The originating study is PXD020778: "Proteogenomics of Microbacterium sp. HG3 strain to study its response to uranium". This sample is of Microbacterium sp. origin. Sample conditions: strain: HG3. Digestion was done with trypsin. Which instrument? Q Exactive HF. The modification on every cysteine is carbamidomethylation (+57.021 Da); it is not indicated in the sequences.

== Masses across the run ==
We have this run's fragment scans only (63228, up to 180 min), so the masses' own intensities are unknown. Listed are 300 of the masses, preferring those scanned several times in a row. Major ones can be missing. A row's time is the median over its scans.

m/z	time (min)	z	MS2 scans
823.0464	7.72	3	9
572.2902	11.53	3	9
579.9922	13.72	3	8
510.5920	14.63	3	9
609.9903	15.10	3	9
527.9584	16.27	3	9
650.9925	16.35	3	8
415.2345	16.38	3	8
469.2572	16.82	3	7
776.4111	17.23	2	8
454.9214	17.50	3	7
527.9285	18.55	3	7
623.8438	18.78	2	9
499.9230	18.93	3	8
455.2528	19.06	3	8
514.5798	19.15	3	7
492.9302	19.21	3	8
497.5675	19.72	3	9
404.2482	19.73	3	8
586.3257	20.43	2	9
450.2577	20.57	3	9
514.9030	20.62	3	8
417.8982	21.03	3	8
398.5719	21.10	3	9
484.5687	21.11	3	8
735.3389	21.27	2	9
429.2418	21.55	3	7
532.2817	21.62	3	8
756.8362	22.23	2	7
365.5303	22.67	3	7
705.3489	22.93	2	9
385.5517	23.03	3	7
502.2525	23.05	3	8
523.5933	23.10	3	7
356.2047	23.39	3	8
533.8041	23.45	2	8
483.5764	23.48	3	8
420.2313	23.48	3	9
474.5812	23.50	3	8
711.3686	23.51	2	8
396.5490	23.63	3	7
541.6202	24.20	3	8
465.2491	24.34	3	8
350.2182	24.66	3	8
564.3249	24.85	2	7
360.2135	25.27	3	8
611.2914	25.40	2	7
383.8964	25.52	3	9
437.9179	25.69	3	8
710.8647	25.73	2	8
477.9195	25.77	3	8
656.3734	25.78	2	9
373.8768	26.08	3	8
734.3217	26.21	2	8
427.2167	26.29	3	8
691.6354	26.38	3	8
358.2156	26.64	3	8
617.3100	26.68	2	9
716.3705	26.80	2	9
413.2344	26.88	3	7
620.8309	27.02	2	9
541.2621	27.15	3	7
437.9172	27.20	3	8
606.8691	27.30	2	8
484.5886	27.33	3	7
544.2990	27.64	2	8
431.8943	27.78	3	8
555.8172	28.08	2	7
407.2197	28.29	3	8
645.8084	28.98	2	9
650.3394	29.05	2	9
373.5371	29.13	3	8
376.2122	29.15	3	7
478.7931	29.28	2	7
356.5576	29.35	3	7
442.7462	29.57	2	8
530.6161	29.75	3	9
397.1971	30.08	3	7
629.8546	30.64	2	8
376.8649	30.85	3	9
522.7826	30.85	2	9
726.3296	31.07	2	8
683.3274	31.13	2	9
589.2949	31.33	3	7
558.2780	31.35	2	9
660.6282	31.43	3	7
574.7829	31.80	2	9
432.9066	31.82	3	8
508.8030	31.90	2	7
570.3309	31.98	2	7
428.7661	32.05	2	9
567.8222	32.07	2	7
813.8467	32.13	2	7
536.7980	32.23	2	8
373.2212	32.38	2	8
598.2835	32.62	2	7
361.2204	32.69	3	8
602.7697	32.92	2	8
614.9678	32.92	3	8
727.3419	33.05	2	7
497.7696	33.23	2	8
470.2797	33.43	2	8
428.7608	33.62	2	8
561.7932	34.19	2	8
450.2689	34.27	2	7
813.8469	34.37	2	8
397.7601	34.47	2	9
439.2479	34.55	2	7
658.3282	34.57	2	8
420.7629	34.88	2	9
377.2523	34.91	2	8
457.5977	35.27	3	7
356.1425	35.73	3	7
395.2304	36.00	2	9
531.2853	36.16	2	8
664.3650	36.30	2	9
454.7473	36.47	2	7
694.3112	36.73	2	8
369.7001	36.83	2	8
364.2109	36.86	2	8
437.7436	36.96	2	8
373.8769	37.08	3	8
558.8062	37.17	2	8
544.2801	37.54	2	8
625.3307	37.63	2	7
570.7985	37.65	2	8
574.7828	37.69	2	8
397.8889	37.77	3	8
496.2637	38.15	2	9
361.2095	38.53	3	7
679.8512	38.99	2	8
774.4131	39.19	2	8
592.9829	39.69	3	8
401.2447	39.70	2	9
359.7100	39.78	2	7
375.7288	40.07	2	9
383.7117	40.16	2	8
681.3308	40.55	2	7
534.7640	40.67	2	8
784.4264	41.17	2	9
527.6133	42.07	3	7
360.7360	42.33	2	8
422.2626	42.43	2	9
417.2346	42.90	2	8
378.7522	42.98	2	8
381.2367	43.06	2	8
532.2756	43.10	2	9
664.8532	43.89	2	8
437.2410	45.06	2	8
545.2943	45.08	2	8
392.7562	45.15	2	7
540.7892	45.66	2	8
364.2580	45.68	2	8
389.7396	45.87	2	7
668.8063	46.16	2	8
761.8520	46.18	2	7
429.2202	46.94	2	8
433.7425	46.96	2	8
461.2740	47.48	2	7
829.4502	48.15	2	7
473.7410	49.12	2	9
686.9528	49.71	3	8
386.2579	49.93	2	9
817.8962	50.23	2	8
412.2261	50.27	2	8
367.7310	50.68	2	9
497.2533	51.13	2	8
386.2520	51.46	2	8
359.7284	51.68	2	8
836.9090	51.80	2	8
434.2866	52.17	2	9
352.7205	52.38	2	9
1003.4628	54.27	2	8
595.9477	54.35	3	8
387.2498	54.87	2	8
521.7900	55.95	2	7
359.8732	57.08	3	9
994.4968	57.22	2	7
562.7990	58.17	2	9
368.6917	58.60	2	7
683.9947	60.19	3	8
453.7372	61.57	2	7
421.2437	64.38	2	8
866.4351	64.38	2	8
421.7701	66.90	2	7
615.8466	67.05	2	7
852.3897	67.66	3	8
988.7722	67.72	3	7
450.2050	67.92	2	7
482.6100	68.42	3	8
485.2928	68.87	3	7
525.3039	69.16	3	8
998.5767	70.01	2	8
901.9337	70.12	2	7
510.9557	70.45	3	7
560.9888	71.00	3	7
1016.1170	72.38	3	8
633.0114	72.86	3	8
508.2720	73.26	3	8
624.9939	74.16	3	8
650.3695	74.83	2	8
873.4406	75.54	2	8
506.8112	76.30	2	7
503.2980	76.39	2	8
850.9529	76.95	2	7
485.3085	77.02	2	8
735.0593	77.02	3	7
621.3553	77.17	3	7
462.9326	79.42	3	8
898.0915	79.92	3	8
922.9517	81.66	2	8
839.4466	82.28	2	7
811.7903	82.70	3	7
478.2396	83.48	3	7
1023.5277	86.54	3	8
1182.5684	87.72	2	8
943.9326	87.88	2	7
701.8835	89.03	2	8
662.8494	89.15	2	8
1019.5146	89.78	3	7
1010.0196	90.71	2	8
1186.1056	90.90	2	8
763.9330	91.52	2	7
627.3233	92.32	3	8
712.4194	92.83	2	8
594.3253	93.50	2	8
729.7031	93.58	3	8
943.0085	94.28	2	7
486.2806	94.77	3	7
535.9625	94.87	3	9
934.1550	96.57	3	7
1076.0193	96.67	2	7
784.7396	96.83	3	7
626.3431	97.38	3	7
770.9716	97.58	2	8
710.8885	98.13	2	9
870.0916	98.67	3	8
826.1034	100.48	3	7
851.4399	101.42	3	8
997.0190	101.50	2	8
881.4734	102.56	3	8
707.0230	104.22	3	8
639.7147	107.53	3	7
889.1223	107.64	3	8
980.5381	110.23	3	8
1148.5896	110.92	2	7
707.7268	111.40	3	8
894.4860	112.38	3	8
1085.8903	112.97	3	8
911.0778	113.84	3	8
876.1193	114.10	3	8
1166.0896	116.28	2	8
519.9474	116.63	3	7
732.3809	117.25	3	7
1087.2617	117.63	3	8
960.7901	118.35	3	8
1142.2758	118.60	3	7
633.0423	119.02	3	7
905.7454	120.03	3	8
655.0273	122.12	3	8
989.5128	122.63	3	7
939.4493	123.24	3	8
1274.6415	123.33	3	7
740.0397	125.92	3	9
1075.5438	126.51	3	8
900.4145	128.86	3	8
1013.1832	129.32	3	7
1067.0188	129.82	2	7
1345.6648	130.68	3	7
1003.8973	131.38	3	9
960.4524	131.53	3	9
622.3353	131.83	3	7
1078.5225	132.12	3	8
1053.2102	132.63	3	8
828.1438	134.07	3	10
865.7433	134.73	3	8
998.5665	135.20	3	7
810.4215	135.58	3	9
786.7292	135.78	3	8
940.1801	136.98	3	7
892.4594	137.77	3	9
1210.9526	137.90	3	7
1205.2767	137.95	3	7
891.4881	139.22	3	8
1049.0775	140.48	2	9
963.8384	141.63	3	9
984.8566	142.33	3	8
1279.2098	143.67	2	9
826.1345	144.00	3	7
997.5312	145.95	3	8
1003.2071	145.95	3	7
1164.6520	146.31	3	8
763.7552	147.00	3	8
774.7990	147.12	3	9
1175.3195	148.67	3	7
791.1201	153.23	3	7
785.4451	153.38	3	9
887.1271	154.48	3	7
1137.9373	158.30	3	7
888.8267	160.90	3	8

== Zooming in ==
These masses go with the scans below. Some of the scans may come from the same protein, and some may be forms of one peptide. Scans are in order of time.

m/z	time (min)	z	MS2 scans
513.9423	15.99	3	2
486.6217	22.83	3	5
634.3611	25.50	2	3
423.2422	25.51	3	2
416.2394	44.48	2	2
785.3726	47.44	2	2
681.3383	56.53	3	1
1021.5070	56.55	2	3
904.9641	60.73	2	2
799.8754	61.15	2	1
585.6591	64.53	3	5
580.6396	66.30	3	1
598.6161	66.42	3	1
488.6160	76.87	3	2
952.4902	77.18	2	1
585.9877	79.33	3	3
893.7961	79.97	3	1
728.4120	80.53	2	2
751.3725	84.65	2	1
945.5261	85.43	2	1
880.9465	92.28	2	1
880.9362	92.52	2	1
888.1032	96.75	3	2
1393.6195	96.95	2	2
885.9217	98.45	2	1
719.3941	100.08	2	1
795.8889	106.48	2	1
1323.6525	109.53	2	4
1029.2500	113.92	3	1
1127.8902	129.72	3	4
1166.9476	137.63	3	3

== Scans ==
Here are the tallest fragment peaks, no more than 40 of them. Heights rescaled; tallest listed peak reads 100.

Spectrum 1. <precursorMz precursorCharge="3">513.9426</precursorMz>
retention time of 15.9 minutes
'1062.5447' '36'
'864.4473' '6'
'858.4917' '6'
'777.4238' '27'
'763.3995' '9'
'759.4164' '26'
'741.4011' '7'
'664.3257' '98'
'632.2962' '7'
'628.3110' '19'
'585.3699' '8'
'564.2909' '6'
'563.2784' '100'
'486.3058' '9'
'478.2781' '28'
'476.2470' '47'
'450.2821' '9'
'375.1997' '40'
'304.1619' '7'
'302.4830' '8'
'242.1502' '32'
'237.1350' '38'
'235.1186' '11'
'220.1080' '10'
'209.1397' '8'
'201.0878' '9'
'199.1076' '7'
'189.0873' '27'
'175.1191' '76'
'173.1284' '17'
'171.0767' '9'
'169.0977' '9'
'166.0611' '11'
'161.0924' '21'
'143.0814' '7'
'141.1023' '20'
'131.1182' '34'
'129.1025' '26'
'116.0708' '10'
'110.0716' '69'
Annotated peaks:
175.1191 y1 +R
304.1619 y2 +E
375.1997 y3 +A
476.2470 y4 +T
563.2784 y5 +S
664.3257 y6 +T
763.3995 y7 +V
864.4473 y8 +T
1062.5447 y10 +PT
242.1502 b2 +LQ
478.2781 b4 +VH
777.4238 b7 +PTT
759.4164 b7-H2O
858.4917 b8-H2O
450.2821 a4
161.0924 TS-CO internal
171.0767 TS-H2O internal
189.0873 TS internal
199.1076 PT internal
201.0878 AE internal
209.1397 VH-CO internal
235.1186 HP internal
237.1350 VH internal
110.0716 H immonium
Possible identities:
  LQVHPTTVTSTAER 99%
Protein: MarR family transcriptional regulator (NMQ05_15940, A0ACD4B4Q3, Microbacterium maritypicum)

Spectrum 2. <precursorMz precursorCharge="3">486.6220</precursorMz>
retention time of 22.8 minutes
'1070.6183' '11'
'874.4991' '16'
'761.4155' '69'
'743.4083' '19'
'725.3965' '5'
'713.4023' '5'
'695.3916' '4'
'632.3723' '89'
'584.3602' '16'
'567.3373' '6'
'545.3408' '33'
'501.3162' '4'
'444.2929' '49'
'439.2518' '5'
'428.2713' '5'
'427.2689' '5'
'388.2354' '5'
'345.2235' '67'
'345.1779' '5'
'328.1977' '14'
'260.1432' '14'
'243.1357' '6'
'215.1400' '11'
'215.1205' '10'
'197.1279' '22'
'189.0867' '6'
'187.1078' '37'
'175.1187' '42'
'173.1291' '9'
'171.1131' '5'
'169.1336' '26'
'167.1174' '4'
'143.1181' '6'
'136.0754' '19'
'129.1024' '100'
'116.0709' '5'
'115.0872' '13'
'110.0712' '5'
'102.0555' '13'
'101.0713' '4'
Annotated peaks:
175.1187 y1 +R
345.2235 y3 +GI
444.2929 y4 +V
545.3408 y5 +T
632.3723 y6 +S
761.4155 y7 +E
874.4991 y8 +I
1070.6183 y10 +PV
260.1432 b2 +KM
388.2354 b3 +K
584.3602 b5 +PV
328.1977 y3-NH3
427.2689 y4-NH3
743.4083 y7-H2O
567.3373 b5-NH3
143.1181 GI-CO internal
169.1336 PV-CO internal
171.1131 GI internal
189.0867 ST internal
197.1279 PV internal
215.1400 IE-CO internal
243.1357 IE internal
345.1779 STVG internal
439.2518 PVIE internal
102.0555 E immonium
Possible identities:
  KMKPVIESTVGIR 99%

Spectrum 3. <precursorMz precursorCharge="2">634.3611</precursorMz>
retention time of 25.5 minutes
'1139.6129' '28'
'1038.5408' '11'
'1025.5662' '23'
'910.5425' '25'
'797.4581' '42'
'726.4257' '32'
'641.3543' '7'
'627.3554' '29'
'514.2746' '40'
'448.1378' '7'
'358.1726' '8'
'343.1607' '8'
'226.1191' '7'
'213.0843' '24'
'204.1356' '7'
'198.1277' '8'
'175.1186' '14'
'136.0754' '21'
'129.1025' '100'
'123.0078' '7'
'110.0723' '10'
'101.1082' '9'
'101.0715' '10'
Annotated peaks:
175.1186 y1 +R
514.2746 y5
627.3554 y6 +L
726.4257 y7 +V
797.4581 y8 +A
910.5425 y9 +L
1025.5662 y10 +D
1139.6129 y11 +N
358.1726 b3 +KND
641.3543 b6 +LAV
226.1191 b2-NH3
101.1082 a1
343.1607 NDL internal
Possible identities:
  KNDLAVLGPNAR 99%
Protein: Sugar phosphate nucleotidyltransferase (NMQ05_06225, A0ACD4B9V6, Microbacterium maritypicum)

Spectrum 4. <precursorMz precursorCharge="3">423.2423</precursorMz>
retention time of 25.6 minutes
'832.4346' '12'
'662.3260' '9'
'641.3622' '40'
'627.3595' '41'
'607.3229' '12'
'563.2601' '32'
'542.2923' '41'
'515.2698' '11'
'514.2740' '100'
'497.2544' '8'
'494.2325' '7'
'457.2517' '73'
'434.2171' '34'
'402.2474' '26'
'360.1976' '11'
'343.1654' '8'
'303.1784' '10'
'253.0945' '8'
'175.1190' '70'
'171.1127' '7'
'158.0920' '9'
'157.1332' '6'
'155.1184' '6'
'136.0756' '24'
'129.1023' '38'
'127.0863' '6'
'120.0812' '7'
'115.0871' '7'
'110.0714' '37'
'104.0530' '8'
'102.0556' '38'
Same neutral mass as scan 3, at another charge and at about the same time. The peaks in common include that scan's b6, y1, y5 and y6.
Annotated peaks:
175.1190 y1 +R
360.1976 y3 +NA
457.2517 y4 +P
514.2740 y5 +G
627.3595 y6 +L
542.2923 b5
641.3622 b6 +V
158.0920 y1-NH3
171.1127 AV internal
Possible identities:
  KNDLAVLGPNAR 99%
Protein: Sugar phosphate nucleotidyltransferase (NMQ05_06225, A0ACD4B9V6, Microbacterium maritypicum)
Likely also present: LADHGLVEMQR/3 at m/z 423.55, with y2 303.1784, y3 434.2171, b5 494.2325, y4 563.2601, b6 607.3229, y5 662.3260, y7 832.4346

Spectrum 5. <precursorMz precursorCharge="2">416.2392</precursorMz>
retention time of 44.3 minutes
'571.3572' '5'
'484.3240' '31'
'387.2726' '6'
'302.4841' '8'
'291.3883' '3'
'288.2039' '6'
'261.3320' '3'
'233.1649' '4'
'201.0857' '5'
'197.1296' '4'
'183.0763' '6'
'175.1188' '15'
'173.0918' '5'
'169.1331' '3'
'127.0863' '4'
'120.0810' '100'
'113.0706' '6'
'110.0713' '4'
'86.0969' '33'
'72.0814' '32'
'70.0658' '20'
Annotated peaks:
175.1188 y1 +R
288.2039 y2 +I
387.2726 y3 +V
484.3240 y4 +P
201.0857 b2 +EA
183.0763 b2-H2O
173.0918 a2
169.1331 PV-CO internal
197.1296 PV internal
70.0658 P immonium
72.0814 V immonium
86.0969 L/I immonium
120.0810 F immonium
Possible identities:
  EAFPVIR 99%
Protein: Phenylacetate-coenzyme A ligase (paaF, A0A2T7WNG3, Microbacterium testaceum)

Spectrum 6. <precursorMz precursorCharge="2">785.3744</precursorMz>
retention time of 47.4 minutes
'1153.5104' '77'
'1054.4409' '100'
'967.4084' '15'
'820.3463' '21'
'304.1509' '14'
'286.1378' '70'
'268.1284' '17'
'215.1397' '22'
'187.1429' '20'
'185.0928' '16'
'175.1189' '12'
Annotated peaks:
175.1189 y1 +R
820.3463 y7
967.4084 y8 +F
1054.4409 y9 +S
1153.5104 y10 +V
304.1509 b3 +TTT
185.0928 b2-H2O
286.1378 b3-H2O
187.1429 TI-CO internal
215.1397 TI internal
Possible identities:
  TTTIVSFSDDEQAR 90%

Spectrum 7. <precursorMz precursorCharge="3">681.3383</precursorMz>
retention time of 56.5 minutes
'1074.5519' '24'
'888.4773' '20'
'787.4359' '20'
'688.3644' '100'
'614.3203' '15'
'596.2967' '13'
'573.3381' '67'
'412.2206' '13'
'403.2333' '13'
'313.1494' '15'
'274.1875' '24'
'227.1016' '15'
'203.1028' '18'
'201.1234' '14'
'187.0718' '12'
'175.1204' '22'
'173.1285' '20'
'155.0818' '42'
Annotated peaks:
175.1204 y1 +R
274.1875 y2 +V
403.2333 y3 +E
573.3381 y5 +GL
688.3644 y6 +D
787.4359 y7 +V
888.4773 y8 +T
1074.5519 y10 +GE
203.1028 b2 +TT
614.3203 b7
596.2967 b7-H2O
155.0818 PG internal
173.1285 TV-CO internal
187.0718 GE internal
201.1234 TV internal
227.1016 PE internal
412.2206 PGTGV internal
Possible identities:
  TTPGTGVGPEAGETVDGLEVR 99%

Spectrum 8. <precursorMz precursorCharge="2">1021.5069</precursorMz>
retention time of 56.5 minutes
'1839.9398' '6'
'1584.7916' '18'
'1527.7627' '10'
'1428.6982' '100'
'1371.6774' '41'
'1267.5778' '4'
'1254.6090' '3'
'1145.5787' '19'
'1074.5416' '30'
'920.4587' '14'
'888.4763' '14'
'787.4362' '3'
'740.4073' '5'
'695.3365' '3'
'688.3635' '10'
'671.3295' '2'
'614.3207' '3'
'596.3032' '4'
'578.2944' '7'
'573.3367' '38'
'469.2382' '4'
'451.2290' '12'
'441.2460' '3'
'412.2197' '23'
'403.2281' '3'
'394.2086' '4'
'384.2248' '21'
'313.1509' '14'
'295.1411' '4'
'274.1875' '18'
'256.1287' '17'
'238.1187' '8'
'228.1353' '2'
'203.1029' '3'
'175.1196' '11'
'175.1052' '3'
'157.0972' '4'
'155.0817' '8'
Same neutral mass as scan 7, in a different charge state and at about the same time. Recurring here: scan 7's y1, y2, y3, y5, y6, y7, y8 and y10.
Annotated peaks:
175.1196 y1 +R
274.1875 y2 +V
403.2281 y3 +E
573.3367 y5 +GL
688.3635 y6 +D
787.4362 y7 +V
888.4763 y8 +T
1074.5416 y10 +GE
1145.5787 y11 +A
1371.6774 y13 +PE
1428.6982 y14 +G
1527.7627 y15 +V
1584.7916 y16 +G
920.4587 y19²⁺ +PGT
203.1029 b2 +TT
614.3207 b7
671.3295 b8 +G
596.3032 b7-H2O
175.1052 a2
155.0817 PG internal
157.0972 GV internal
238.1187 TPG-H2O internal
256.1287 TPG internal
313.1509 PGTG internal
412.2197 PGTGV internal
469.2382 PGTGVG internal
Possible identities:
  TTPGTGVGPEAGETVDGLEVR 99%

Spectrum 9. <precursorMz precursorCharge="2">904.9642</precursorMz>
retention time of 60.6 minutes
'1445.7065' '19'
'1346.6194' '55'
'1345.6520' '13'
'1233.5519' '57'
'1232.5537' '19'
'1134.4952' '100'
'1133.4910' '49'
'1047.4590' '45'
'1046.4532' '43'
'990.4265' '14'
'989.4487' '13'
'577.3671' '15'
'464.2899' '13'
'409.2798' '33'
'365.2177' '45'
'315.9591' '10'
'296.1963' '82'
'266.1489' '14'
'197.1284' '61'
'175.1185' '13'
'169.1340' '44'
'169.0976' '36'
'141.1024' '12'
Annotated peaks:
175.1185 y1 +R
989.4487 y8
1046.4532 y9 +G
1133.4910 y10 +S
1232.5537 y11 +V
1345.6520 y12 +L
169.0976 b2 +PA
266.1489 b3 +P
365.2177 b4 +V
464.2899 b5 +V
577.3671 b6 +L
141.1024 a2
296.1963 PVV internal
409.2798 PVVL internal
1047.4590 y9+i
Possible identities:
  PAPVVLVSGPEEVCAER 99%

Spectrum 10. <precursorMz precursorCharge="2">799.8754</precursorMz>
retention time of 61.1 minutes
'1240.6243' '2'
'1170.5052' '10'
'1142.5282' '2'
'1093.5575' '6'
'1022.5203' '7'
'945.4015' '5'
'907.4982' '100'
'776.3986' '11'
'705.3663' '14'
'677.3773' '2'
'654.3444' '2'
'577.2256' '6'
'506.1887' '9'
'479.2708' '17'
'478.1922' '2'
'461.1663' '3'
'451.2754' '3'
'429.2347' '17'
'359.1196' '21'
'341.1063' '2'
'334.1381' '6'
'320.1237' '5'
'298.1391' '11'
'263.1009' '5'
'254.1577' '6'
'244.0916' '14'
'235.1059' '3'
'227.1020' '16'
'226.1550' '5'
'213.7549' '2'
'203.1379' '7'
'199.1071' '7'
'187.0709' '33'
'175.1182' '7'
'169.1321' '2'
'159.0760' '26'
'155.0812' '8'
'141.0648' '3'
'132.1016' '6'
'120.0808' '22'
Annotated peaks:
132.1016 y1 +L
203.1379 y2 +A
429.2347 y4 +PE
654.3444 y6 +PQ
907.4982 y8 +PR
1022.5203 y9 +D
1093.5575 y10 +A
1240.6243 y11 +F
187.0709 b2 +DA
244.0916 b3 +G
359.1196 b4 +D
506.1887 b5 +F
577.2256 b6 +A
945.4015 b9 +DPR
1170.5052 b11 +PQ
341.1063 b4-H2O
159.0760 a2
478.1922 a5
199.1071 PE-CO internal
227.1020 PE internal
235.1059 DF-CO internal
263.1009 DF internal
298.1391 PEA internal
320.1237 GDF internal
334.1381 DFA internal
479.2708 PRPQ internal
705.3663 PRPQPE internal
120.0808 F immonium
Possible identities:
  DAGDFADPRPQPEAL 99%
Protein: MarR family transcriptional regulator (NMQ05_15940, A0ACD4B4Q3, Microbacterium maritypicum)

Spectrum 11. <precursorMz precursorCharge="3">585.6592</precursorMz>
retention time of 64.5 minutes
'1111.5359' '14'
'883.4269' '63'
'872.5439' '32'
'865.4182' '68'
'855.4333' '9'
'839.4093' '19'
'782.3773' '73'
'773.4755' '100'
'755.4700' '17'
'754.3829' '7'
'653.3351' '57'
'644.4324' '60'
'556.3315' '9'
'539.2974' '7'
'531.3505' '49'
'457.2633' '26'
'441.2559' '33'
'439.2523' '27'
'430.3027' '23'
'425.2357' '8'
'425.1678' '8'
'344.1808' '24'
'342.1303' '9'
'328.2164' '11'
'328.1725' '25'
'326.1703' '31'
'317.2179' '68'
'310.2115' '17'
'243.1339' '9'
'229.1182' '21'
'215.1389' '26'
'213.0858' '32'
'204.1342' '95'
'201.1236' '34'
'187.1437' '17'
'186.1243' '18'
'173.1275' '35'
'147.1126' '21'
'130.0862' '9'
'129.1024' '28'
Annotated peaks:
147.1126 y1 +K
204.1342 y2 +G
317.2179 y3 +I
430.3027 y4 +L
531.3505 y5 +T
644.4324 y6 +L
773.4755 y7 +E
872.5439 y8 +V
328.1725 b3 +NGR
441.2559 b4 +I
653.3351 b6 +PD
782.3773 b7 +E
883.4269 b8 +T
1111.5359 b10 +VE
129.1024 y1-H2O
130.0862 y1-NH3
186.1243 y2-H2O
755.4700 y7-H2O
865.4182 b8-H2O
754.3829 a7
855.4333 a8
173.1275 TV-CO internal
187.1437 LT-CO internal
201.1236 TV internal
213.0858 PD internal
215.1389 LT internal
229.1182 VE internal
243.1339 EL internal
326.1703 IPD internal
342.1303 PDE internal
344.1808 ELT internal
457.2633 ELTL internal
Possible identities:
  NGRIPDETVELTLIGK 99%

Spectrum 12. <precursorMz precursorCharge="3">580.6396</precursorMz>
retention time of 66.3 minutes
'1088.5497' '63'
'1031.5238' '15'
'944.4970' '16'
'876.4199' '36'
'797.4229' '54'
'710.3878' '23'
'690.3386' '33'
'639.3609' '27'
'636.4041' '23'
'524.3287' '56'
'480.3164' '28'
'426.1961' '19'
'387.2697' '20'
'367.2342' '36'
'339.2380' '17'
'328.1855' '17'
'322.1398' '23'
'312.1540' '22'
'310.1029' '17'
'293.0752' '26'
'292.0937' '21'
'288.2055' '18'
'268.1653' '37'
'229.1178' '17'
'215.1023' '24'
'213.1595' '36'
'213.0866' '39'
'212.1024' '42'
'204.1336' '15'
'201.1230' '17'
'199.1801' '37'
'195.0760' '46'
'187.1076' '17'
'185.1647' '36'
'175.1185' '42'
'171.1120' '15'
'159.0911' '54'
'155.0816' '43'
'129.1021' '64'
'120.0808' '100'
Annotated peaks:
175.1185 y1 +R
288.2055 y2 +I
387.2697 y3 +V
524.3287 y4 +H
639.3609 y5 +D
710.3878 y6 +A
797.4229 y7 +S
944.4970 y8 +F
1031.5238 y9 +S
1088.5497 y10 +G
212.1024 b2 +NP
426.1961 b4 +DV
195.0760 b2-NH3
310.1029 b3-NH3
171.1120 IG internal
185.1647 VI-CO internal
187.1076 DV-CO internal
213.0866 PD internal
213.1595 VI internal
215.1023 DV internal
312.1540 PDV internal
322.1398 SFS internal
328.1855 DVI internal
120.0808 F immonium
Possible identities:
  NPDVIIGSFSADHVIR 99%
Protein: Sugar phosphate nucleotidyltransferase (NMQ05_06225, A0ACD4B9V6, Microbacterium maritypicum)
Likely also present: PGIVIVGVQWGDEGKGK/3 at m/z 580.32, with b2 155.0816, y2 204.1336, b3 268.1653, b4 367.2342, b5 480.3164, b7 636.4041, y7 690.3386, y8 876.4199

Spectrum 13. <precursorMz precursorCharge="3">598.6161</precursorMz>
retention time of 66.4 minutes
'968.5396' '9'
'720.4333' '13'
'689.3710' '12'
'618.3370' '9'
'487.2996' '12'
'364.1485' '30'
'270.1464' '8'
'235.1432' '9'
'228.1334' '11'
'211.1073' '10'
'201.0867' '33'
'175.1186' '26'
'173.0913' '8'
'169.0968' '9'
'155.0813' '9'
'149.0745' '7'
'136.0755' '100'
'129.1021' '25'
Annotated peaks:
175.1186 y1 +R
487.2996 y4 +QAL
618.3370 y5 +M
689.3710 y6 +A
201.0867 b2 +AE
364.1485 b3 +Y
173.0913 a2
169.0968 PA internal
270.1464 PAT internal
136.0755 Y immonium
Possible identities:
  AEYIPATDDEAMQALR 90%
Protein: Tryptophan synthase beta chain (trpB, A0AAJ5VEG7, Microbacterium maritypicum)

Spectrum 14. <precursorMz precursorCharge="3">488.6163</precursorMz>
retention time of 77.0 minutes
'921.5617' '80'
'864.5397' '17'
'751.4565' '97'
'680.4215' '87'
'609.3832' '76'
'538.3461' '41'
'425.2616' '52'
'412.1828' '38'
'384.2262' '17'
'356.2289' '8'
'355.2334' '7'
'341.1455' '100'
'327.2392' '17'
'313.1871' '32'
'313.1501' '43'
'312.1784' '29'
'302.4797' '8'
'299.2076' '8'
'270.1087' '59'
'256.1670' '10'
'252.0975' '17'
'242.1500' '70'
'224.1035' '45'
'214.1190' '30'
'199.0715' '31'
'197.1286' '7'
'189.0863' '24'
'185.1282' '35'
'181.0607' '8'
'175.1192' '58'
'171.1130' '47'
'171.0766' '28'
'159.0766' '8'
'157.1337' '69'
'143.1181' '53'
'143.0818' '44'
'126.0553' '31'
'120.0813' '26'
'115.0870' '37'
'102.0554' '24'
Annotated peaks:
175.1192 y1 +R
312.1784 y2 +H
425.2616 y3 +L
538.3461 y4 +I
609.3832 y5 +A
680.4215 y6 +A
751.4565 y7 +A
864.5397 y8 +L
921.5617 y9 +G
199.0715 b2-H2O
270.1087 b3-H2O
341.1455 b4-H2O
412.1828 b5-H2O
102.0554 a1
189.0863 a2
115.0870 AA-CO internal
143.0818 AA internal
143.1181 IG-CO internal
157.1337 AI-CO internal
159.0766 SA internal
171.1130 IG internal
185.1282 AI internal
214.1190 AAA internal
242.1500 AIG internal
256.1670 AAI internal
313.1871 AAIG internal
355.2334 AIGL internal
Possible identities:
  ESAAAIGLAAAILHR 99%
Protein: Sugar phosphate nucleotidyltransferase (NMQ05_06225, A0ACD4B9V6, Microbacterium maritypicum)

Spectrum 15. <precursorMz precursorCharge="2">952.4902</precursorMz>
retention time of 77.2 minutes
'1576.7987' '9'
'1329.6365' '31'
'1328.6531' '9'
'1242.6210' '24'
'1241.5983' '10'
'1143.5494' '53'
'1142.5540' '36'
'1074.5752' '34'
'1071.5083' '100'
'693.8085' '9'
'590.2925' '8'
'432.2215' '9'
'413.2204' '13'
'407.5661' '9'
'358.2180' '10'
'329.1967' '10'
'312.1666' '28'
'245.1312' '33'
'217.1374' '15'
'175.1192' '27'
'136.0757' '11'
Annotated peaks:
175.1192 y1 +R
432.2215 y4 +GAE
1071.5083 y11
1142.5540 y12 +A
1241.5983 y13 +V
1328.6531 y14 +S
245.1312 b2 +ML
358.2180 b3 +I
1074.5752 b11
217.1374 a2
Possible identities:
  MLIAFSVAPSGTPAEGAER 90%

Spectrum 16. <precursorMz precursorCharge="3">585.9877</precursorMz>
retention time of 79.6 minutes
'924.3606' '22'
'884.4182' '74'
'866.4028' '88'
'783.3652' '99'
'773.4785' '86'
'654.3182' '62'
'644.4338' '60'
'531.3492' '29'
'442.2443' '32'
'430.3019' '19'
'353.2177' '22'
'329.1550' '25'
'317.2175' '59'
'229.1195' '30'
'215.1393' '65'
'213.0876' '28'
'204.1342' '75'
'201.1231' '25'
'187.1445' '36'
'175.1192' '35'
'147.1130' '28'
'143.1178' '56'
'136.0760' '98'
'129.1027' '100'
Against scan 11, this peptide measures about 0.99 Da heavier. Shared peaks include scan 11's y1, y2, y3, y4, y5, y6 and y7. Moved by the same mass: scan 11's b3 to 329.1550, b4 to 442.2443, b6 to 654.3182, b7 to 783.3652, b8 to 884.4182.
Annotated peaks:
147.1130 y1 +K
204.1342 y2 +G
317.2175 y3 +I
430.3019 y4 +L
531.3492 y5 +T
644.4338 y6 +L
773.4785 y7 +E
329.1550 b3 +N[Deamidated]GR
442.2443 b4 +I
654.3182 b6 +PD
783.3652 b7 +E
884.4182 b8 +T
129.1027 y1-H2O
866.4028 b8-H2O
187.1445 LT-CO internal
201.1231 TV internal
213.0876 PD internal
215.1393 LT internal
229.1195 VE internal
Possible identities:
  N[Deamidated]GRIPDETVELTLIGK 98%

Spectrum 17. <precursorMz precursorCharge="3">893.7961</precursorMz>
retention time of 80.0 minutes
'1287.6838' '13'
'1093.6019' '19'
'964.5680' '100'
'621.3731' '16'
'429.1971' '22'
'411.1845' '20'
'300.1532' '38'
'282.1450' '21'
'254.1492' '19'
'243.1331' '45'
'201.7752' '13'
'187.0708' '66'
Annotated peaks:
621.3731 y5
964.5680 y8 +PVF
1093.6019 y9 +E
187.0708 b2 +EG
300.1532 b3 +L
429.1971 b4 +E
282.1450 b3-H2O
411.1845 b4-H2O
243.1331 LE internal
Possible identities:
  EGLEVAELM[Oxidation]REQGKEPVFYLIGR 90%

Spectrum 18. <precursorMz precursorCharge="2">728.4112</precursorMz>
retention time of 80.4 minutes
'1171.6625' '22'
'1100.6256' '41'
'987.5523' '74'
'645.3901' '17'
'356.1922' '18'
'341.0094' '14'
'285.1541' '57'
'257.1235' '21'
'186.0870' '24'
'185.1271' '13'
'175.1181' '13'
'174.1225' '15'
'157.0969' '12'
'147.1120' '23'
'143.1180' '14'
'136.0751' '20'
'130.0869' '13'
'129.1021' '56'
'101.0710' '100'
Annotated peaks:
147.1120 y1 +K
645.3901 y6
1100.6256 y10
1171.6625 y11 +A
157.0969 b2 +VG
285.1541 b3 +Q
356.1922 b4 +A
130.0869 y1-NH3
129.1021 a2
185.1271 AI internal
186.0870 GQ internal
257.1235 GQA internal
101.0710 Q immonium
Possible identities:
  VGQAIDNLLSNAIK 90%
Protein: histidine kinase (PWF71_04580, A0AAJ5VCW5, Microbacterium maritypicum)

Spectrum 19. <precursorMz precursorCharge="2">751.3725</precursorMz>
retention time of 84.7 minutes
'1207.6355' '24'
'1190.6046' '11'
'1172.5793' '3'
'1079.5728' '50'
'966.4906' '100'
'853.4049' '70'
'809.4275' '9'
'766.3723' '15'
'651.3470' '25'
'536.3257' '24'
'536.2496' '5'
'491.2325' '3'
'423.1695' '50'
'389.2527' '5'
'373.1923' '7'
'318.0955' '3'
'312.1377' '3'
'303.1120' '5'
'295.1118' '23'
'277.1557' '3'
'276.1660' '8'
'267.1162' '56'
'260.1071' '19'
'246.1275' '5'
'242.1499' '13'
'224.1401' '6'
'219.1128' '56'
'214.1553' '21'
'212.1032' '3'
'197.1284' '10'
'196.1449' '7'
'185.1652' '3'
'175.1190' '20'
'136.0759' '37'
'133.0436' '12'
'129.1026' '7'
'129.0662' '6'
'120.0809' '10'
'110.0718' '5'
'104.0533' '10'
Annotated peaks:
175.1190 y1 +R
276.1660 y2 +T
389.2527 y3 +I
651.3470 y5 +DF
766.3723 y6 +D
853.4049 y7 +S
966.4906 y8 +L
1079.5728 y9 +I
1207.6355 y10 +Q
295.1118 b2 +YM
423.1695 b3 +Q
536.2496 b4 +I
1190.6046 y10-NH3
267.1162 a2
214.1553 QI-CO internal
242.1499 QI internal
260.1071 MQ internal
318.0955 SDD internal
373.1923 MQI internal
104.0533 M immonium
120.0809 F immonium
136.0759 Y immonium
Possible identities:
  YMQILSDDFITR 99%

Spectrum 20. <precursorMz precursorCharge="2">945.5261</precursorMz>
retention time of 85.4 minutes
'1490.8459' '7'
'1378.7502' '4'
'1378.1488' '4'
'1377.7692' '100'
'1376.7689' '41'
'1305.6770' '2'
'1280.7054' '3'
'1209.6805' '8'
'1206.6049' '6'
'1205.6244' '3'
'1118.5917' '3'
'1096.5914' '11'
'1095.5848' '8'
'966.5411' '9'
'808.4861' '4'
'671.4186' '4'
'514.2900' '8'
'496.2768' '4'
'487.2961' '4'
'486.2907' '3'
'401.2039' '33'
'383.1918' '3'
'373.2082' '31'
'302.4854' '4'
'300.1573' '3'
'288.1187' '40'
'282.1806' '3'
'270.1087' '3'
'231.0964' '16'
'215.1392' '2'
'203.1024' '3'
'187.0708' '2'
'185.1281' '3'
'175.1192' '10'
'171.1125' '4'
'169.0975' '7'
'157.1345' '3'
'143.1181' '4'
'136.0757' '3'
Annotated peaks:
175.1192 y1 +R
487.2961 y5
671.4186 y7 +AL
808.4861 y8 +H
966.5411 y10 +SA
1095.5848 y11 +E
1376.7689 y14 +PAI
231.0964 b2 +TE
288.1187 b3 +G
401.2039 b4 +I
514.2900 b5 +I
270.1087 b3-H2O
383.1918 b4-H2O
496.2768 b5-H2O
203.1024 a2
373.2082 a4
486.2907 a5
143.1181 GI-CO internal
157.1345 AI-CO internal
169.0975 PA internal
171.1125 GI internal
185.1281 AI internal
187.0708 EG internal
282.1806 IPA internal
300.1573 EGI internal
Possible identities:
  TEGIIPAIESAHALAGALR 99%
Protein: Tryptophan synthase beta chain (trpB, A0AAJ5VEG7, Microbacterium maritypicum)

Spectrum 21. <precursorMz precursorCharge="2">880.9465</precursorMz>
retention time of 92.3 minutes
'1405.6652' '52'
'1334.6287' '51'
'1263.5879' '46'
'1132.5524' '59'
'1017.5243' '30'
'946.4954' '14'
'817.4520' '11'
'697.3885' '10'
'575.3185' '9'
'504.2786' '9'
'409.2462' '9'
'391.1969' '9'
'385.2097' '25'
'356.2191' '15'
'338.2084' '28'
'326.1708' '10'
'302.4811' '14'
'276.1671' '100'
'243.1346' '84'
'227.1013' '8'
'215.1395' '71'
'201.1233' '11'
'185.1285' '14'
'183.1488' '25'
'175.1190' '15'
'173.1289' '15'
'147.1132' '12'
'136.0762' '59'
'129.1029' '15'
Annotated peaks:
175.1190 y1 +R
276.1671 y2 +T
391.1969 y3 +D
504.2786 y4 +L
575.3185 y5 +A
946.4954 y8 +EEL
1017.5243 y9 +A
1132.5524 y10 +D
1263.5879 y11 +M
1334.6287 y12 +A
1405.6652 y13 +A
243.1346 b2 +EL
356.2191 b3 +I
338.2084 b3-H2O
409.2462 b4-H2O
215.1395 a2
185.1285 IA internal
Possible identities:
  ELIAAMDAEELALDTR 90%
Protein: Sodium:proton antiporter (NMQ05_15720, A0ACD4B587, Microbacterium maritypicum)

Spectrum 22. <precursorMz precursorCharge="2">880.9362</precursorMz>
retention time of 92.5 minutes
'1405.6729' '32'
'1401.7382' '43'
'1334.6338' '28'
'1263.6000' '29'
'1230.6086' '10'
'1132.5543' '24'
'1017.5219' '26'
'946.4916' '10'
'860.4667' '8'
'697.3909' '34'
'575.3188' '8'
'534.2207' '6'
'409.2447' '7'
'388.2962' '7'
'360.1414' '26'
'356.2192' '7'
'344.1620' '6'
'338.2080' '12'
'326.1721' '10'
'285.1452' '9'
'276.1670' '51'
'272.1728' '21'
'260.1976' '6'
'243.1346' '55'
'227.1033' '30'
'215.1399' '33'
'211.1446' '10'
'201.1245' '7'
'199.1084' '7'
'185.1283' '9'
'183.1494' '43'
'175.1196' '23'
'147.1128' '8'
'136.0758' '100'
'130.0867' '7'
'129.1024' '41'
Same precursor as scan 21 and at about the same time. The peaks in common include that scan's y2, y5, y8, y9, y10, y11, y12 and y13.
Annotated peaks:
175.1196 y1 +R
276.1670 y2 +T
575.3188 y5 +ALD
946.4916 y8 +EEL
1017.5219 y9 +A
1132.5543 y10 +D
1263.6000 y11 +M
1334.6338 y12 +A
1405.6729 y13 +A
243.1346 b2 +EL
356.2192 b3 +I
338.2080 b3-H2O
409.2447 b4-H2O
215.1399 a2
185.1283 IA internal
Possible identities:
  ELIAAMDAEELALDTR 90%
Protein: Sodium:proton antiporter (NMQ05_15720, A0ACD4B587, Microbacterium maritypicum)

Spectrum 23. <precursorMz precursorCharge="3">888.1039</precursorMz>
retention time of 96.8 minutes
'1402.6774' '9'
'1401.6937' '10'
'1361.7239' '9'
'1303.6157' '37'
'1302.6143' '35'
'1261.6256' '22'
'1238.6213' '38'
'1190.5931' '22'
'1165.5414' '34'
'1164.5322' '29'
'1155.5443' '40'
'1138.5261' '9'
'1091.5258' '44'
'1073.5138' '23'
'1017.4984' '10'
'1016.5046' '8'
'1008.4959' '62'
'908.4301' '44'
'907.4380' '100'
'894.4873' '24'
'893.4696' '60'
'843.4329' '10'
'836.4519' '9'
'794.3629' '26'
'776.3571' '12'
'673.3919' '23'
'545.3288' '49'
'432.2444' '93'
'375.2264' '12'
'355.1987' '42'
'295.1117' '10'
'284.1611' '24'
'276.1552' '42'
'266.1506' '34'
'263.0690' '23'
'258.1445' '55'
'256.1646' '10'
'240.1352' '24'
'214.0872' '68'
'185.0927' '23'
Annotated peaks:
276.1552 y2 +EK
375.2264 y3 +V
432.2444 y4 +G
545.3288 y5 +L
673.3919 y6 +Q
836.4519 y7 +Y
893.4696 y8 +G
1008.4959 y9 +D
1155.5443 y10 +M[Oxidation]
1302.6143 y11 +F
1401.6937 y12 +V
258.1445 b3 +VGT
794.3629 b8
907.4380 b9 +I
1091.5258 b11 +PS
1190.5931 b12 +V
1261.6256 b13 +A
1138.5261 y10-NH3
240.1352 b3-H2O
1073.5138 b11-H2O
185.0927 PS internal
263.0690 M[Oxidation]D internal
266.1506 PSV-H2O internal
284.1611 PSV internal
295.1117 FM[Oxidation] internal
355.1987 PSVA internal
1303.6157 y11+i
Possible identities:
  VGTFGGM[Oxidation]QIPSVAVFM[Oxidation]DGYQLGVEK 99%
Protein: BMP family ABC transporter substrate-binding protein (NMQ05_06230, A0ACD4B9L2, Microbacterium maritypicum)

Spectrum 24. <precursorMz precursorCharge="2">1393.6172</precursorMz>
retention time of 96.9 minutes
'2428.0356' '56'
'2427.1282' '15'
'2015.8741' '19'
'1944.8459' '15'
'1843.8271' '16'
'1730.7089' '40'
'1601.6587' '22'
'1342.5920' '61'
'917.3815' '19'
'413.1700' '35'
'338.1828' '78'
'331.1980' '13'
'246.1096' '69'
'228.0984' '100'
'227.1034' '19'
Annotated peaks: none made
Possible identities: no reliable match

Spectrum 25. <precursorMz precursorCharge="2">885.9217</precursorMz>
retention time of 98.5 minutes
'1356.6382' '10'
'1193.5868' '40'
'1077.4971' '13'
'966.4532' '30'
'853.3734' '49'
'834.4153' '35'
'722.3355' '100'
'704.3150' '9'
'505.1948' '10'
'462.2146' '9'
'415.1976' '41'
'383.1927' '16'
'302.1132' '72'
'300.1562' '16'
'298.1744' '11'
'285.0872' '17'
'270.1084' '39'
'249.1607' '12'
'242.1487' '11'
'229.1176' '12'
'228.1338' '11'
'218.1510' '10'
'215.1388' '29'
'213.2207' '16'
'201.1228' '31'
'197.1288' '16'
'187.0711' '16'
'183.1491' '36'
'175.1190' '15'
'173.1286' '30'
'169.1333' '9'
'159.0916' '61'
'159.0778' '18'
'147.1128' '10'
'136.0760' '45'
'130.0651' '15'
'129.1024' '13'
Annotated peaks:
147.1128 y1 +K
218.1510 y2 +A
462.2146 y4 +DE
722.3355 y6 +PY
853.3734 y7 +M
966.4532 y8 +I
1193.5868 y10 +VQ
1356.6382 y11 +Y
302.1132 b2 +WD
415.1976 b3 +L
129.1024 y1-H2O
201.1228 y2-NH3
1077.4971 y9-NH3
228.1338 VQ internal
229.1176 DL internal
242.1487 QI internal
505.1948 PYDE internal
136.0760 Y immonium
159.0916 W immonium
Possible identities:
  WDLYVQIMPYDEAK 99%

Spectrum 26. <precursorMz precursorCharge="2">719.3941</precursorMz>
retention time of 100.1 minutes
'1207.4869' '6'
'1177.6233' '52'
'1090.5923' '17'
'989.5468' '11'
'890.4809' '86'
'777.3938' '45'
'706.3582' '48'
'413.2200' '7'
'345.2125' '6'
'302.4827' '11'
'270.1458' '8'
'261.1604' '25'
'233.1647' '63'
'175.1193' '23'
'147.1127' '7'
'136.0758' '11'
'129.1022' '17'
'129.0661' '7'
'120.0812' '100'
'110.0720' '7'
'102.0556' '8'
Annotated peaks:
175.1193 y1 +R
706.3582 y6
777.3938 y7 +A
890.4809 y8 +L
989.5468 y9 +V
1090.5923 y10 +T
1177.6233 y11 +S
261.1604 b2 +FL
233.1647 a2
129.0661 AG internal
102.0556 E immonium
120.0812 F immonium
Possible identities:
  FLSTVLAGLMTER 99%

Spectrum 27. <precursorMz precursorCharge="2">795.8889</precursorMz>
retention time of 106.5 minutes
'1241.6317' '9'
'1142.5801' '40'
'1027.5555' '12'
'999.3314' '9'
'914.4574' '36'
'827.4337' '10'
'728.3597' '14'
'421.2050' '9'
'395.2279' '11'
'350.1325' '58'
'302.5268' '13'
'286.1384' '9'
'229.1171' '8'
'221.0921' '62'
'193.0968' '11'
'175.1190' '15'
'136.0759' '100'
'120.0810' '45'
Annotated peaks:
395.2279 y3 +FTK
728.3597 y6 +FDA
827.4337 y7 +V
914.4574 y8 +S
1027.5555 y9 +L
1142.5801 y10 +D
1241.6317 y11 +V
221.0921 b2 +YG
350.1325 b3 +E
193.0968 a2
229.1171 EV internal
286.1384 GEV internal
120.0810 F immonium
136.0759 Y immonium
Possible identities:
  YGEVDLSVFDAFTK 99%
Protein: Sodium:proton antiporter (NMQ05_15720, A0ACD4B587, Microbacterium maritypicum)

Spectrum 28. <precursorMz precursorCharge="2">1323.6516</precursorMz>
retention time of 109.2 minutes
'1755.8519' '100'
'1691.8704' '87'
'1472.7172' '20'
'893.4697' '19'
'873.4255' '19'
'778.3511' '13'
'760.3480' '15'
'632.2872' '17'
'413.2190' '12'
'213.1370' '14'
Annotated peaks:
893.4697 y8
1472.7172 y13
1755.8519 y16 +PSV
778.3511 b8
1691.8704 y16-CH4SO
632.2872 b7-H2O
760.3480 b8-H2O
873.4255 b9-H2O
Possible identities:
  VGTFGGMQIPSVAVFM[Oxidation]DGYQLGVEK 60%
Protein: BMP family ABC transporter substrate-binding protein (NMQ05_06230, A0ACD4B9L2, Microbacterium maritypicum), if the peptide is right

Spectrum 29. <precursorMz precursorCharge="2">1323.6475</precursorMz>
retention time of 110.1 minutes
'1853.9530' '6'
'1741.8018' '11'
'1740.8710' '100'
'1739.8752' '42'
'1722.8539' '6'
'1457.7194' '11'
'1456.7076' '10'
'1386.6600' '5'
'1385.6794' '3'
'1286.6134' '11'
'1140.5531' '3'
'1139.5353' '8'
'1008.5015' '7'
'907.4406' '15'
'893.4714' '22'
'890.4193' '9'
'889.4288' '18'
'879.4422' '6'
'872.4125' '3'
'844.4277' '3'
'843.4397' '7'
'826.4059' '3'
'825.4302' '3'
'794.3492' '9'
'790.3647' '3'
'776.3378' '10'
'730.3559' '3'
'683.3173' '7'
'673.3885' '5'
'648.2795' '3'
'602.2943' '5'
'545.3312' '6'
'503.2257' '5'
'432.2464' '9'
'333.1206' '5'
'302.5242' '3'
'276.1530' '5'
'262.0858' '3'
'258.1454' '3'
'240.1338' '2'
Compared with scan 23, the neutral mass is about 16.01 Da lighter. The peaks in common include that scan's b8, b9, y2, y4, y5, y6, y8 and y9. Moved by the same mass: scan 23's y10 to 1139.5353, y11 to 1286.6134, y12 to 1385.6794.
Annotated peaks:
276.1530 y2 +EK
432.2464 y4 +GV
545.3312 y5 +L
673.3885 y6 +Q
893.4714 y8 +GY
1008.5015 y9 +D
1139.5353 y10 +M
1286.6134 y11 +F
1385.6794 y12 +V
1456.7076 y13 +A
1739.8752 y16 +PSV
258.1454 b3 +VGT
794.3492 b8
907.4406 b9 +I
1722.8539 y16-NH3
240.1338 b3-H2O
602.2943 b7-CH4SO
648.2795 b7-H2O
730.3559 b8-CH4SO
776.3378 b8-H2O
843.4397 b9-CH4SO
889.4288 b9-H2O
890.4193 b9-NH3
879.4422 a9
262.0858 GGM[Oxidation] internal
333.1206 GM[Oxidation]Q internal
1457.7194 y13+i
Possible identities:
  VGTFGGM[Oxidation]QIPSVAVFMDGYQLGVEK 99%
Protein: BMP family ABC transporter substrate-binding protein (NMQ05_06230, A0ACD4B9L2, Microbacterium maritypicum)

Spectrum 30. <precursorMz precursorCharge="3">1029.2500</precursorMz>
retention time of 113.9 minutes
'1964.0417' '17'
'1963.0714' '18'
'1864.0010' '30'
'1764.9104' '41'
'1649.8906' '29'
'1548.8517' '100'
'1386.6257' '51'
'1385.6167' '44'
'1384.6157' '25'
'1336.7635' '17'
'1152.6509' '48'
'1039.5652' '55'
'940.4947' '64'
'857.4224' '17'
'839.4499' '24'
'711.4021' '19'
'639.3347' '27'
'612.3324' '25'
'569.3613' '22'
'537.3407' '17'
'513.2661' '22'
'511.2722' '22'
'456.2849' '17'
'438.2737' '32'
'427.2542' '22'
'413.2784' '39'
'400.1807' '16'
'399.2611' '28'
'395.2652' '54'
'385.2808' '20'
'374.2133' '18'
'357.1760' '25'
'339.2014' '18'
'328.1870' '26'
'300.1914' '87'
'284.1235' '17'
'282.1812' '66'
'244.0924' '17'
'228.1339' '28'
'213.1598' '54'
Annotated peaks:
374.2133 y3 +AQR
511.2722 y4 +H
639.3347 y5 +Q
839.4499 y7 +TV
940.4947 y8 +T
1039.5652 y9 +V
1152.6509 y10 +L
1336.7635 y12 +AL
1548.8517 y14 +PD
1649.8906 y15 +T
1764.9104 y16 +D
1864.0010 y17 +V
1963.0714 y18 +V
213.1598 b2 +VI
300.1914 b3 +S
413.2784 b4 +L
569.3613 b6 +VG
282.1812 b3-H2O
395.2652 b4-H2O
385.2808 a4
228.1339 VQ internal
244.0924 QD internal
284.1235 PDA internal
328.1870 DIV internal
357.1760 QDI internal
400.1807 GVQD internal
427.2542 DIVV internal
Possible identities:
  VISLVGVQDIVVVDTPDALLVTTVQHAQR 99%
Protein: Sugar phosphate nucleotidyltransferase (NMQ05_06225, A0ACD4B9V6, Microbacterium maritypicum)

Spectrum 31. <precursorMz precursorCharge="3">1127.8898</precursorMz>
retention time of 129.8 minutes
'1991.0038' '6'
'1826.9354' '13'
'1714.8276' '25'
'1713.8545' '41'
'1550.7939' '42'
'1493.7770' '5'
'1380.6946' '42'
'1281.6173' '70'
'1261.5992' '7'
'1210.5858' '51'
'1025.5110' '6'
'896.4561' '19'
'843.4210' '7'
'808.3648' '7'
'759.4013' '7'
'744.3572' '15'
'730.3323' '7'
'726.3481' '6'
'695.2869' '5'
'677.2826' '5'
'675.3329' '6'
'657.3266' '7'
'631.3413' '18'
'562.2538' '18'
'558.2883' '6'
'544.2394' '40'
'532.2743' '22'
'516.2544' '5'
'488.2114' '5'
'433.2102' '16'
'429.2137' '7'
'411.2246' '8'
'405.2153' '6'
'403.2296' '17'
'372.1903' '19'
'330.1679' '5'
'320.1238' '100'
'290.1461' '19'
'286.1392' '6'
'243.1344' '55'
Annotated peaks:
290.1461 y2 +DR
403.2296 y3 +I
532.2743 y4 +E
631.3413 y5 +V
759.4013 y6 +Q
896.4561 y7 +H
1025.5110 y8 +E
1210.5858 y10 +GQ
1281.6173 y11 +A
1380.6946 y12 +V
1493.7770 y13 +L
1550.7939 y14 +G
1713.8545 y15 +Y
1826.9354 y16 +L
243.1344 b2 +EL
562.2538 b5 +FGD
675.3329 b6 +L
372.1903 b3-H2O
429.2137 b4-H2O
544.2394 b5-H2O
657.3266 b6-H2O
744.3572 b7-H2O
843.4210 b8-H2O
286.1392 GDL internal
320.1238 FGD internal
330.1679 LDT internal
433.2102 LFGD internal
Possible identities:
  ELFGDLSVLDTSDYLYGLVAGQEHQVEIDR 99%

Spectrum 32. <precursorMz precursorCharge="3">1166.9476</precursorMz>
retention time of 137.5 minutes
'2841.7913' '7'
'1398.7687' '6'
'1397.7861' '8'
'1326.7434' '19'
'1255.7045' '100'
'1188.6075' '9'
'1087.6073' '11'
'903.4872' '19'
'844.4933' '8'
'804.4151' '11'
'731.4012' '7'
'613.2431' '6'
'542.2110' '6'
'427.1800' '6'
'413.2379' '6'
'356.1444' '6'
Annotated peaks:
731.4012 y8
844.4933 y9 +I
1087.6073 y12 +GSV
1255.7045 y14 +PA
1326.7434 y15 +A
1397.7861 y16 +A
413.2379 b4
804.4151 b7 +EYV
903.4872 b8 +V
1188.6075 b11-H2O
356.1444 PEE internal
542.2110 PEEAD internal
Possible identities:
  EGLIEYVVTTTPEEADALVAAAPAGSVIANATGLGK 90%

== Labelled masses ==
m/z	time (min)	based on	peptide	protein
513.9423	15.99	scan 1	LQVHPTTVTSTAER	MarR family transcriptional regulator (A0ACD4B4Q3)
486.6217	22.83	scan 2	KMKPVIESTVGIR	-
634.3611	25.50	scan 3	KNDLAVLGPNAR	Sugar phosphate nucleotidyltransferase (A0ACD4B9V6)
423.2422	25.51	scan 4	KNDLAVLGPNAR	Sugar phosphate nucleotidyltransferase (A0ACD4B9V6)
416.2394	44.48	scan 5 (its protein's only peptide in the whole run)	EAFPVIR	paaF (rests on one peptide)
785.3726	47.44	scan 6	TTTIVSFSDDEQAR	-
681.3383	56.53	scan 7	TTPGTGVGPEAGETVDGLEVR	-
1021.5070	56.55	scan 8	TTPGTGVGPEAGETVDGLEVR	-
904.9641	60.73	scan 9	PAPVVLVSGPEEVCAER	-
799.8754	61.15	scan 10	DAGDFADPRPQPEAL	MarR family transcriptional regulator (A0ACD4B4Q3)
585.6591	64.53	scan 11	NGRIPDETVELTLIGK	-
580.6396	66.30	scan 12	NPDVIIGSFSADHVIR	Sugar phosphate nucleotidyltransferase (A0ACD4B9V6)
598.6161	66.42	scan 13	AEYIPATDDEAMQALR	trpB
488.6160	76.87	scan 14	ESAAAIGLAAAILHR	Sugar phosphate nucleotidyltransferase (A0ACD4B9V6)
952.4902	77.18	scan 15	MLIAFSVAPSGTPAEGAER	-
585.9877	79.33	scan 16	N[Deamidated]GRIPDETVELTLIGK	-
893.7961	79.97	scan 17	EGLEVAELM[Oxidation]REQGKEPVFYLIGR	-
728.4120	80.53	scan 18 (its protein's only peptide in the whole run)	VGQAIDNLLSNAIK	histidine kinase (A0AAJ5VCW5) (rests on one peptide)
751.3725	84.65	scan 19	YMQILSDDFITR	-
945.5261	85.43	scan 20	TEGIIPAIESAHALAGALR	trpB
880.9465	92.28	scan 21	ELIAAMDAEELALDTR	Sodium:proton antiporter (A0ACD4B587)
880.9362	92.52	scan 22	ELIAAMDAEELALDTR	Sodium:proton antiporter (A0ACD4B587)
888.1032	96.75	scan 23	VGTFGGM[Oxidation]QIPSVAVFM[Oxidation]DGYQLGVEK	BMP family ABC transporter substrate-binding protein (A0ACD4B9L2)
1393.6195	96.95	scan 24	unlabelled	-
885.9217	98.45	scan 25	WDLYVQIMPYDEAK	-
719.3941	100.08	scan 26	FLSTVLAGLMTER	-
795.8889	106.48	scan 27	YGEVDLSVFDAFTK	Sodium:proton antiporter (A0ACD4B587)
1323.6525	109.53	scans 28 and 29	VGTFGGM[Oxidation]QIPSVAVFMDGYQLGVEK	BMP family ABC transporter substrate-binding protein (A0ACD4B9L2)
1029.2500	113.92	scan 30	VISLVGVQDIVVVDTPDALLVTTVQHAQR	Sugar phosphate nucleotidyltransferase (A0ACD4B9V6)
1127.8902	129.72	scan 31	ELFGDLSVLDTSDYLYGLVAGQEHQVEIDR	-
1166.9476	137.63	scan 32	EGLIEYVVTTTPEEADALVAAAPAGSVIANATGLGK	-

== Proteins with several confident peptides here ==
- Scans 1 and 10: 2 peptides of MarR family transcriptional regulator (NMQ05_15940, A0ACD4B4Q3, Microbacterium maritypicum). These scans cover residues 85-98 and 164-178 of its 178 residues.
- Scans 3, 4, 12, 14 and 30: 4 peptides of Sugar phosphate nucleotidyltransferase (NMQ05_06225, A0ACD4B9V6, Microbacterium maritypicum). These scans cover residues 92-106, 108-123, 298-309 and 326-354 of its 371 residues.
- Scans 13 and 20: 2 peptides of Tryptophan synthase beta chain (trpB, A0AAJ5VEG7, Microbacterium maritypicum). These scans cover residues 325-340 and 345-363 of its 422 residues.
- Scans 21, 22 and 27: 2 peptides of Sodium:proton antiporter (NMQ05_15720, A0ACD4B587, Microbacterium maritypicum). These scans cover residues 481-494 and 552-567 of its 576 residues.